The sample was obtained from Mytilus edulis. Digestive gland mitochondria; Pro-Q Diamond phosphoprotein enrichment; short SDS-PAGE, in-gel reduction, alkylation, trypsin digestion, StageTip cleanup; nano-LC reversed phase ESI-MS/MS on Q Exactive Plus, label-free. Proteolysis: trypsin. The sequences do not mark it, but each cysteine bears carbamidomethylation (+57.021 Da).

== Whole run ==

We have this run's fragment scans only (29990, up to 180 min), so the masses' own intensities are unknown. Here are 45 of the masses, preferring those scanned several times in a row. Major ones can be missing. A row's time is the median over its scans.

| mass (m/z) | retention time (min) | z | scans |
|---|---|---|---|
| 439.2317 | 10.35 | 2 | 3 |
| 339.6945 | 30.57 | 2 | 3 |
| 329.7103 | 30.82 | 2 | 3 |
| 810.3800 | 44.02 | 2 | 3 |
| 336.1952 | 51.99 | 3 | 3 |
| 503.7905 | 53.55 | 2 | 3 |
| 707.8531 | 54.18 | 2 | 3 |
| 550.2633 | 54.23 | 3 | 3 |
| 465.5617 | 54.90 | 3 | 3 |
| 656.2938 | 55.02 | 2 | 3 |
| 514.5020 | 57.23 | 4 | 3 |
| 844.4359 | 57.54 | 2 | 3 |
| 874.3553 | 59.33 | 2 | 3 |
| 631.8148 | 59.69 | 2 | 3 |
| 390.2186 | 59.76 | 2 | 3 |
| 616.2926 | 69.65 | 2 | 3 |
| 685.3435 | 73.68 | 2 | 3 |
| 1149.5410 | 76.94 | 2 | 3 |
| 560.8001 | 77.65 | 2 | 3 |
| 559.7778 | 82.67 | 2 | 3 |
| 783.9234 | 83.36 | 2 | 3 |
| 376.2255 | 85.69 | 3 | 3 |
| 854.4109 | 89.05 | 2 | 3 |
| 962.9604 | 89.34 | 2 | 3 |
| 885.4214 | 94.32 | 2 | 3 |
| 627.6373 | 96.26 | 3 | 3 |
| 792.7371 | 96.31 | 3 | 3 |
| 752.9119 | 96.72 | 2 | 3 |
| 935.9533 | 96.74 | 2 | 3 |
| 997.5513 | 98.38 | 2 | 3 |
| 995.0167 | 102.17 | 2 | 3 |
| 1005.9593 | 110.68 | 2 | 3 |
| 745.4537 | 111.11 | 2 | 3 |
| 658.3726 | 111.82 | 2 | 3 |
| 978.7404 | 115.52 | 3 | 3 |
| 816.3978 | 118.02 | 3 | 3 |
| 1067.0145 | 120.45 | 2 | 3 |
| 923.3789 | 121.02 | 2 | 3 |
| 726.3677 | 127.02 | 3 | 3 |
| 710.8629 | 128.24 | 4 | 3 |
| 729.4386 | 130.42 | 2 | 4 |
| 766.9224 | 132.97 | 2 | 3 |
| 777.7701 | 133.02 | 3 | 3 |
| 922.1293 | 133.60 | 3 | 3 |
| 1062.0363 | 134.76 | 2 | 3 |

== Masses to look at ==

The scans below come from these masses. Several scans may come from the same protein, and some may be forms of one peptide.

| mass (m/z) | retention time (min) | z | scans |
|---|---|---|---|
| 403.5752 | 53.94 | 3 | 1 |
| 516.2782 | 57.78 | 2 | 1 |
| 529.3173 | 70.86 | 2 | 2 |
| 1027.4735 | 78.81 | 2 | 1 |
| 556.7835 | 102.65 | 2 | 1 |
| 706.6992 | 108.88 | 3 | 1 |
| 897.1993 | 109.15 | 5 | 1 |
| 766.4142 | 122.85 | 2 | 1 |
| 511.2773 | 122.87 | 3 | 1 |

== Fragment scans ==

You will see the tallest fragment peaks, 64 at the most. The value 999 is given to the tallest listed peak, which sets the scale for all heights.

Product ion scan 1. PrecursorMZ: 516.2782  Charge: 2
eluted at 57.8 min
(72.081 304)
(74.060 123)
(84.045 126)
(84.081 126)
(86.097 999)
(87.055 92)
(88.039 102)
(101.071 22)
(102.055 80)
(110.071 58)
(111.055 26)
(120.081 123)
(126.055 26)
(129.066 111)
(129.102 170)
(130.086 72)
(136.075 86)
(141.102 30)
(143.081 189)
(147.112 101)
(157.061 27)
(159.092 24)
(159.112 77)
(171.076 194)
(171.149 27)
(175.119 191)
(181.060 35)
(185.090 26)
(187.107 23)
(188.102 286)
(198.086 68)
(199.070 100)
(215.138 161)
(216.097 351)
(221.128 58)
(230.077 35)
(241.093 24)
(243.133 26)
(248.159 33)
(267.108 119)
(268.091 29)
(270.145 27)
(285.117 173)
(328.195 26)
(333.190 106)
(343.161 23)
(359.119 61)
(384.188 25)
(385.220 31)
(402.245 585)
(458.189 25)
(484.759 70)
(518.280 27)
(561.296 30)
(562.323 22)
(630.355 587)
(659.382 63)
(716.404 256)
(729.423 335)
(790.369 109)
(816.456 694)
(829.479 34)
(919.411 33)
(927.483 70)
Candidates, best first:
#1 NTSVLDGGLR, 99%
Source protein: TST (MEDL_46902, A0A8S3TKD5)
Explained peaks:
| m/z | ion |
|---|---|
| 175.119 | y1 |
| 402.245 | y4 |
| 630.355 | y6 |
| 729.423 | y7 |
| 816.456 | y8 |
| 216.097 | b2 |
| 328.195 | y3-NH3 |
| 385.220 | y4-NH3 |
| 198.086 | b2-H2O |
| 199.070 | b2-NH3 |
| 285.117 | b3-H2O |
| 384.188 | b4-H2O |
| 87.055 | a1 |
| 188.102 | a2 |
| 159.112 | int SV-CO |
| 187.107 | int SV |
| 230.077 | int DGG |
| 343.161 | int LDGG |
| 72.081 | imm(V) |
| 74.060 | imm(T) |
| 86.097 | imm(L/I) |
| 88.039 | imm(D) |

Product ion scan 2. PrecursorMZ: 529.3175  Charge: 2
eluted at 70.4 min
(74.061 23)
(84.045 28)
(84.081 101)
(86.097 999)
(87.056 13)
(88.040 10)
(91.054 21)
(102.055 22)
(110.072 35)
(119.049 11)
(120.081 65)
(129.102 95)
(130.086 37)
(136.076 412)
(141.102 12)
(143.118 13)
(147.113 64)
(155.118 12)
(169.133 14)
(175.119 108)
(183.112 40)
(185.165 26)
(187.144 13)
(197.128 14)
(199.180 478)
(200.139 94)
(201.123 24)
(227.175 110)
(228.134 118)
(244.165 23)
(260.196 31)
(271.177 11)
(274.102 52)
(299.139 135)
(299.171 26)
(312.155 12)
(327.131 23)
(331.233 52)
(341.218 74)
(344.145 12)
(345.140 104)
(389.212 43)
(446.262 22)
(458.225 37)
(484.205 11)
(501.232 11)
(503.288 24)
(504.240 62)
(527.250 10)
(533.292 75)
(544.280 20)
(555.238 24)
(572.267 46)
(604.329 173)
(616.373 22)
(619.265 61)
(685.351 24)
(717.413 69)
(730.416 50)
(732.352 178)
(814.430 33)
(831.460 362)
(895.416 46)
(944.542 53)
Candidates, best first:
#1 IINIASDAIK, 99%
Source protein: RDH12 (MEDL_61285, A0A8S3UV66)
Explained peaks:
| m/z | ion |
|---|---|
| 147.113 | y1 |
| 260.196 | y2 |
| 331.233 | y3 |
| 446.262 | y4 |
| 533.292 | y5 |
| 604.329 | y6 |
| 717.413 | y7 |
| 831.460 | y8 |
| 944.542 | y9 |
| 227.175 | b2 |
| 341.218 | b3 |
| 129.102 | y1-H2O |
| 130.086 | y1-NH3 |
| 814.430 | y8-NH3 |
| 199.180 | a2 |
| 200.139 | int IN-CO |
| 228.134 | int IN |
| 274.102 | int ASD |
| 299.171 | int NIA |
| 345.140 | int ASDA |
| 84.081 | imm(K-NH3) |
| 86.097 | imm(L/I) |
| 87.056 | imm(N) |
| 88.040 | imm(D) |
Probably co-isolated: YYLDDVDR, 2+, precursor 529.74. Ions: y1 175.119, b2 327.131, y3 389.212, y4 504.240, y5 619.265, y6 732.352, y7 895.416

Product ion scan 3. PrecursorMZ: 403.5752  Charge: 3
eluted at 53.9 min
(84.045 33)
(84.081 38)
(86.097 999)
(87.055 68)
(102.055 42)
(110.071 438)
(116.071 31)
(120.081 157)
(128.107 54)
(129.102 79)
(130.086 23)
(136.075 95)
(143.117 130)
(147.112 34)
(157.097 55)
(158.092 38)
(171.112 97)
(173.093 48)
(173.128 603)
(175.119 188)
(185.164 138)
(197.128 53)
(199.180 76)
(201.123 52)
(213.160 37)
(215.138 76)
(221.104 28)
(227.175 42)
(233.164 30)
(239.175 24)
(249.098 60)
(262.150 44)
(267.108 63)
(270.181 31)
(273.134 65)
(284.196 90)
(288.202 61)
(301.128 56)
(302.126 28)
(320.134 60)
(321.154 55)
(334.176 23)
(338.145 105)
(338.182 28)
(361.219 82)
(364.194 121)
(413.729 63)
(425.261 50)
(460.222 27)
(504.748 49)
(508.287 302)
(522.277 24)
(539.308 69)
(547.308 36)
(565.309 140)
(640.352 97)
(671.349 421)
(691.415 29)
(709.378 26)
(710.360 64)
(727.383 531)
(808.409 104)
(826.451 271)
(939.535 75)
Candidates, best first:
#1 VGLLVSTNHLR, 99%
Source protein: TST (MEDL_46902, A0A8S3TKD5)
Explained peaks:
| m/z | ion |
|---|---|
| 175.119 | y1 |
| 288.202 | y2 |
| 425.261 | y3 |
| 539.308 | y4 |
| 640.352 | y5 |
| 727.383 | y6 |
| 364.194 | y6²⁺ |
| 826.451 | y7 |
| 413.729 | y7²⁺ |
| 939.535 | y8 |
| 157.097 | b2 |
| 270.181 | b3 |
| 158.092 | y1-NH3 |
| 522.277 | y4-NH3 |
| 709.378 | y6-H2O |
| 710.360 | y6-NH3 |
| 129.102 | a2 |
| 143.117 | int GL-CO |
| 171.112 | int GL |
| 185.164 | int LV-CO |
| 199.180 | int LL-CO |
| 213.160 | int LV |
| 227.175 | int LL |
| 284.196 | int GLL |
| 86.097 | imm(L/I) |
| 87.055 | imm(N) |
| 110.071 | imm(H) |

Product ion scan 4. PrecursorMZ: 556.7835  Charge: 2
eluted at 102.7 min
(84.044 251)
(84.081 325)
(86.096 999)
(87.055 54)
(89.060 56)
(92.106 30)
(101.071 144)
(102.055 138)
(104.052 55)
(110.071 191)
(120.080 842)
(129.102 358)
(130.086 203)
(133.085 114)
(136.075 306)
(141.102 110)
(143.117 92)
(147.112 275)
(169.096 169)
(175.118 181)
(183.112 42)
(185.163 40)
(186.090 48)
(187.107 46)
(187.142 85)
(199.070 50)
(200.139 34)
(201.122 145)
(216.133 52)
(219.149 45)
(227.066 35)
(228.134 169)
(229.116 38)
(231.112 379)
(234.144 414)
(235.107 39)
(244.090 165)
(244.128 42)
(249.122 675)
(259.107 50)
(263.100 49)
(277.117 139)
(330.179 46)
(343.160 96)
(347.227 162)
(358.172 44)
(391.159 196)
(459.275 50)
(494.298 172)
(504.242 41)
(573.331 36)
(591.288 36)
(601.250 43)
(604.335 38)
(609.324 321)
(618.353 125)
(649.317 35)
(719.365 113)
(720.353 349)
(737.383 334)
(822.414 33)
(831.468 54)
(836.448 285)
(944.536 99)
Candidates, best first:
#1 EFVQDFLSK, 99%
Source protein: RDH12 (MEDL_61285, A0A8S3UV66)
Explained peaks:
| m/z | ion |
|---|---|
| 147.112 | y1 |
| 234.144 | y2 |
| 347.227 | y3 |
| 494.298 | y4 |
| 609.324 | y5 |
| 737.383 | y6 |
| 836.448 | y7 |
| 277.117 | b2 |
| 504.242 | b4 |
| 129.102 | y1-H2O |
| 130.086 | y1-NH3 |
| 216.133 | y2-H2O |
| 719.365 | y6-H2O |
| 720.353 | y6-NH3 |
| 259.107 | b2-H2O |
| 358.172 | b3-H2O |
| 601.250 | b5-H2O |
| 102.055 | a1 |
| 249.122 | a2 |
| 183.112 | int LS-H2O |
| 200.139 | int VQ-CO |
| 201.122 | int LS |
| 228.134 | int VQ |
| 235.107 | int DF-CO |
| 244.090 | int QD |
| 263.100 | int DF |
| 343.160 | int VQD |
| 391.159 | int QDF |
| 84.044 | imm(E-H2O) |
| 84.081 | imm(K-NH3) |
| 86.096 | imm(L/I) |
| 101.071 | imm(Q) |
| 120.080 | imm(F) |

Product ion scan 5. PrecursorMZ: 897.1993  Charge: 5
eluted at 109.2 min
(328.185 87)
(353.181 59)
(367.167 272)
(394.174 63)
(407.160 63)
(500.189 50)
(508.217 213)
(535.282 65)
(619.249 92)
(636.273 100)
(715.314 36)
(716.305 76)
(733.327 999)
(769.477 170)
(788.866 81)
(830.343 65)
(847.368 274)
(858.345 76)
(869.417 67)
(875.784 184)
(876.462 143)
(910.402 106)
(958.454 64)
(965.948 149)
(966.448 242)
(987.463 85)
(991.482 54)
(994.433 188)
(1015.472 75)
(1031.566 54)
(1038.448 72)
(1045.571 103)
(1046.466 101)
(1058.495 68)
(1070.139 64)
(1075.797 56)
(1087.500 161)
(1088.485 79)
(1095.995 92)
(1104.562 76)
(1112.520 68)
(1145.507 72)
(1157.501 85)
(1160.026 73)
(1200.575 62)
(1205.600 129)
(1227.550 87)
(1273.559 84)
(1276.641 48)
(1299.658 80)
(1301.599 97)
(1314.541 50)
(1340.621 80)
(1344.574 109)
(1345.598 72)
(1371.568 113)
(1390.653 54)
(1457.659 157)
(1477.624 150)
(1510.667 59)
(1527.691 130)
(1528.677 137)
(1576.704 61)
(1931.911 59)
Candidates, best first:
#1 VLDSSYDFDDDKTDGYKDFYQQGHIPSSVYFNPQNCSK selected as M+2, 65%
#2 VLDSSYDFDDDKTDGYKDFYQ[Deamidated]QGHIPSSVYFNPQNCSK selected as M+1, 10%
#3 VLDSSYDFDDDKTDGYKDFYQQ[Deamidated]GHIPSSVYFNPQNCSK selected as M+1, 10%
Source protein: TST (MEDL_46902, A0A8S3TKD5)
Explained peaks, taking the likeliest candidate:
| m/z | ion |
|---|---|
| 394.174 | y3 |
| 508.217 | y4 |
| 636.273 | y5 |
| 733.327 | y6 |
| 367.167 | y6²⁺ |
| 847.368 | y7 |
| 994.433 | y8 |
| 1157.501 | y9 |
| 1527.691 | y13 |
| 328.185 | b3 |
| 1046.466 | b27³⁺ |
| 619.249 | y5-NH3 |
| 715.314 | y6-H2O |
| 716.305 | y6-NH3 |
| 830.343 | y7-NH3 |
| 1510.667 | y13-NH3 |
| 1314.541 | b22-H2O²⁺ |
| 500.189 | int PQNC |

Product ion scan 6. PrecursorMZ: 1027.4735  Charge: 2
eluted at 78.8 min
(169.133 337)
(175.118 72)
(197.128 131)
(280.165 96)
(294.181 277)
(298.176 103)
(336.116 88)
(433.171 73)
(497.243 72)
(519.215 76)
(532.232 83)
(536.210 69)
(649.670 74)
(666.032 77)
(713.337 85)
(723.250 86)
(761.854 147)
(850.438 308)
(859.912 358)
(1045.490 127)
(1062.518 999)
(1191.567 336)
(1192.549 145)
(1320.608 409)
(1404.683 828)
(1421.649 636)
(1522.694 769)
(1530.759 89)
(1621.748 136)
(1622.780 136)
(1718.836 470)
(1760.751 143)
Candidates, best first:
#1 DGYPVTTEEPDVERGDFK, 99%
Source protein: TST (MEDL_46902, A0A8S3TKD5)
Explained peaks:
| m/z | ion |
|---|---|
| 294.181 | y2 |
| 850.438 | y7 |
| 1062.518 | y9 |
| 1191.567 | y10 |
| 1320.608 | y11 |
| 1421.649 | y12 |
| 1522.694 | y13 |
| 761.854 | y13²⁺ |
| 1621.748 | y14 |
| 1718.836 | y15 |
| 859.912 | y15²⁺ |
| 336.116 | b3 |
| 433.171 | b4 |
| 532.232 | b5 |
| 1760.751 | b16 |
| 1045.490 | y9-NH3 |
| 169.133 | int PV-CO |
| 197.128 | int PV |
| 280.165 | int PVT-H2O |
| 298.176 | int PVT |

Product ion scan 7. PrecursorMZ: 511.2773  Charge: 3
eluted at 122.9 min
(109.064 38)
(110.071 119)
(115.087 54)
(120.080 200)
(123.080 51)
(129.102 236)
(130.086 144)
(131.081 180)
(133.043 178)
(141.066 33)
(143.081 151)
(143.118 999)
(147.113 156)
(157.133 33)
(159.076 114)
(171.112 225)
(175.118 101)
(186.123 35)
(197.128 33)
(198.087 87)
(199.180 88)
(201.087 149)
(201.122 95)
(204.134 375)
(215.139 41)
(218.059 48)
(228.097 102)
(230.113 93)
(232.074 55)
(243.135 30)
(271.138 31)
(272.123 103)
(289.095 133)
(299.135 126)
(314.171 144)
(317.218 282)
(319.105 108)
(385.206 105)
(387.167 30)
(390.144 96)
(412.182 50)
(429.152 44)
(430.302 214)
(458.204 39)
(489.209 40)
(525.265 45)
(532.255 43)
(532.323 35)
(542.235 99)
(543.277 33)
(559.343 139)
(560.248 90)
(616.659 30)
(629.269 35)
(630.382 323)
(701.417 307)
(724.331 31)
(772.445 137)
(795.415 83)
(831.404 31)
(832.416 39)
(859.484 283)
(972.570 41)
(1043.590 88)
Candidates, best first:
#1 GITGCALSAAAELLGK, 99%
Source protein: TST (MEDL_46902, A0A8S3TKD5)
Explained peaks:
| m/z | ion |
|---|---|
| 147.113 | y1 |
| 204.134 | y2 |
| 317.218 | y3 |
| 430.302 | y4 |
| 559.343 | y5 |
| 630.382 | y6 |
| 701.417 | y7 |
| 772.445 | y8 |
| 859.484 | y9 |
| 972.570 | y10 |
| 171.112 | b2 |
| 489.209 | b5 |
| 560.248 | b6 |
| 831.404 | b9 |
| 129.102 | y1-H2O |
| 130.086 | y1-NH3 |
| 186.123 | y2-H2O |
| 542.235 | b6-H2O |
| 143.118 | a2 |
| 532.255 | a6 |
| 115.087 | int AA-CO |
| 131.081 | int TG-CO |
| 141.066 | int TG-H2O |
| 143.081 | int AA |
| 159.076 | int TG |
| 197.128 | int IT-H2O |
| 201.087 | int AE |
| 201.122 | int LS |
| 215.139 | int IT |
| 218.059 | int GC |
| 230.113 | int SAA |
| 232.074 | int CA |
| 243.135 | int EL |
| 272.123 | int AAE |
| 289.095 | int GCA |
| 314.171 | int AEL |
| 319.105 | int TGC |
| 385.206 | int AAEL |
| 390.144 | int TGCA |
| 133.043 | imm(C(cam)) |

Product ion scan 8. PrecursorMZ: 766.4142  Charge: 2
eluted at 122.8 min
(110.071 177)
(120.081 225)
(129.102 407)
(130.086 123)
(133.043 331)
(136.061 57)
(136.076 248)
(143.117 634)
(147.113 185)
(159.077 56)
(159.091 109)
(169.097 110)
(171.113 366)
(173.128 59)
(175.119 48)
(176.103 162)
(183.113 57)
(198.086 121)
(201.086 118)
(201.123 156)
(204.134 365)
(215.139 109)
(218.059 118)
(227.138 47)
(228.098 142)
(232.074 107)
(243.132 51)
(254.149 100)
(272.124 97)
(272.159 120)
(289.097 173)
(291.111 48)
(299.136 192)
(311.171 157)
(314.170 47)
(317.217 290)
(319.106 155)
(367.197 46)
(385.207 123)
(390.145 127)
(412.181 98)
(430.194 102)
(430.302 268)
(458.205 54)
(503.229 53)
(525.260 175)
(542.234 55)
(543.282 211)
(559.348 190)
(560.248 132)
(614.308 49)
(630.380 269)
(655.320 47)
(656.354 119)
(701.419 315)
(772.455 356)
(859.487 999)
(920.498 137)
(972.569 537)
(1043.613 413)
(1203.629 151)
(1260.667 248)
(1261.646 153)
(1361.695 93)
Same neutral mass as scan 7, in a different charge state and at about the same time. The peaks in common include that scan's y3, y4, y5, y6, y7, y8, y9 and y10.
Candidates, best first:
#1 GITGCALSAAAELLGK, 99%
Source protein: TST (MEDL_46902, A0A8S3TKD5)
Explained peaks:
| m/z | ion |
|---|---|
| 147.113 | y1 |
| 204.134 | y2 |
| 317.217 | y3 |
| 430.302 | y4 |
| 559.348 | y5 |
| 630.380 | y6 |
| 701.419 | y7 |
| 772.455 | y8 |
| 859.487 | y9 |
| 972.569 | y10 |
| 1043.613 | y11 |
| 1203.629 | y12 |
| 1260.667 | y13 |
| 1361.695 | y14 |
| 171.113 | b2 |
| 272.159 | b3 |
| 560.248 | b6 |
| 129.102 | y1-H2O |
| 130.086 | y1-NH3 |
| 254.149 | b3-H2O |
| 311.171 | b4-H2O |
| 542.234 | b6-H2O |
| 655.320 | b7-H2O |
| 143.117 | a2 |
| 159.077 | int TG |
| 173.128 | int LS-CO |
| 183.113 | int LS-H2O |
| 201.086 | int AE |
| 201.123 | int LS |
| 215.139 | int IT |
| 218.059 | int GC |
| 232.074 | int CA |
| 243.132 | int EL |
| 272.124 | int AAE |
| 289.097 | int GCA |
| 314.170 | int AEL |
| 319.106 | int TGC |
| 385.207 | int AAEL |
| 390.145 | int TGCA |
| 133.043 | imm(C(cam)) |

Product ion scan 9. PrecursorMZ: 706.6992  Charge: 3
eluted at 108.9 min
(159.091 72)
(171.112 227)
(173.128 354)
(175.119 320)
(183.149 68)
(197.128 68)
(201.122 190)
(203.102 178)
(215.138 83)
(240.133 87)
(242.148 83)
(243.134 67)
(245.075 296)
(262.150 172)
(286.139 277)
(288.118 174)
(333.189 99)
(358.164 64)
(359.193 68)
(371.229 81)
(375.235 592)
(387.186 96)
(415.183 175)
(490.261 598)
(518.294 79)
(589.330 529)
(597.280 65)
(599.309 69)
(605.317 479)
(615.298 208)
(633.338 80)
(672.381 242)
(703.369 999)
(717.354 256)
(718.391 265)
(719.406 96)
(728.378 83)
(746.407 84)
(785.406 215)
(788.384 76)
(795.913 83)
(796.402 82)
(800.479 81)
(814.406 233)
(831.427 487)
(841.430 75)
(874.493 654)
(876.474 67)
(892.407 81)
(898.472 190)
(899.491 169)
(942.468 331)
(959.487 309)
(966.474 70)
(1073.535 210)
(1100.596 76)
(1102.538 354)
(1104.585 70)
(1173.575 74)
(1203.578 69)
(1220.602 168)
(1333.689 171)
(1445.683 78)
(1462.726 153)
Candidates, best first:
#1 AVDEIKELFNQQNVDLSR, 99%
Source protein: TST (MEDL_46902, A0A8S3TKD5)
Explained peaks:
| m/z | ion |
|---|---|
| 175.119 | y1 |
| 262.150 | y2 |
| 375.235 | y3 |
| 490.261 | y4 |
| 589.330 | y5 |
| 703.369 | y6 |
| 831.427 | y7 |
| 959.487 | y8 |
| 1073.535 | y9 |
| 1220.602 | y10 |
| 1333.689 | y11 |
| 1462.726 | y12 |
| 795.913 | y13²⁺ |
| 171.112 | b2 |
| 286.139 | b3 |
| 415.183 | b4 |
| 785.406 | b7 |
| 814.406 | y7-NH3 |
| 942.468 | y8-NH3 |
| 1203.578 | y10-NH3 |
| 387.186 | a4 |
| 173.128 | int LS-CO |
| 201.122 | int LS |
| 215.138 | int EI-CO |
| 243.134 | int EI |
| 245.075 | int DE |
| 371.229 | int EIK |
| 518.294 | int KELF |

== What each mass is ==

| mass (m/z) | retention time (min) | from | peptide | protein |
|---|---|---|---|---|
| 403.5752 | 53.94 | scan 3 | VGLLVSTNHLR | TST (A0A8S3TKD5) |
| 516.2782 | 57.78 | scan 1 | NTSVLDGGLR | TST (A0A8S3TKD5) |
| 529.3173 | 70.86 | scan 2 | IINIASDAIK | RDH12 (A0A8S3UV66) |
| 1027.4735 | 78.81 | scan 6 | DGYPVTTEEPDVERGDFK | TST (A0A8S3TKD5) |
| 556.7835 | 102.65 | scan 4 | EFVQDFLSK | RDH12 (A0A8S3UV66) |
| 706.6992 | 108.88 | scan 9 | AVDEIKELFNQQNVDLSR | TST (A0A8S3TKD5) |
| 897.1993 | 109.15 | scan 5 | VLDSSYDFDDDKTDGYKDFYQQGHIPSSVYFNPQNCSK selected as M+2 (uncertain) | TST (A0A8S3TKD5) |
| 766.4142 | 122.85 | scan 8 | GITGCALSAAAELLGK | TST (A0A8S3TKD5) |
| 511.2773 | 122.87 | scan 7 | GITGCALSAAAELLGK | TST (A0A8S3TKD5) |

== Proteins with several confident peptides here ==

- Scans 1, 3, 5, 6, 7, 8 and 9: 6 peptides of TST (MEDL_46902, A0A8S3TKD5). These scans cover residues 6-16, 34-71, 126-135, 140-157, 226-243 and 252-267 of its 286 residues.
- Scans 2 and 4: 2 peptides of RDH12 (MEDL_61285, A0A8S3UV66). These scans cover residues 67-75 and 129-138 of its 301 residues.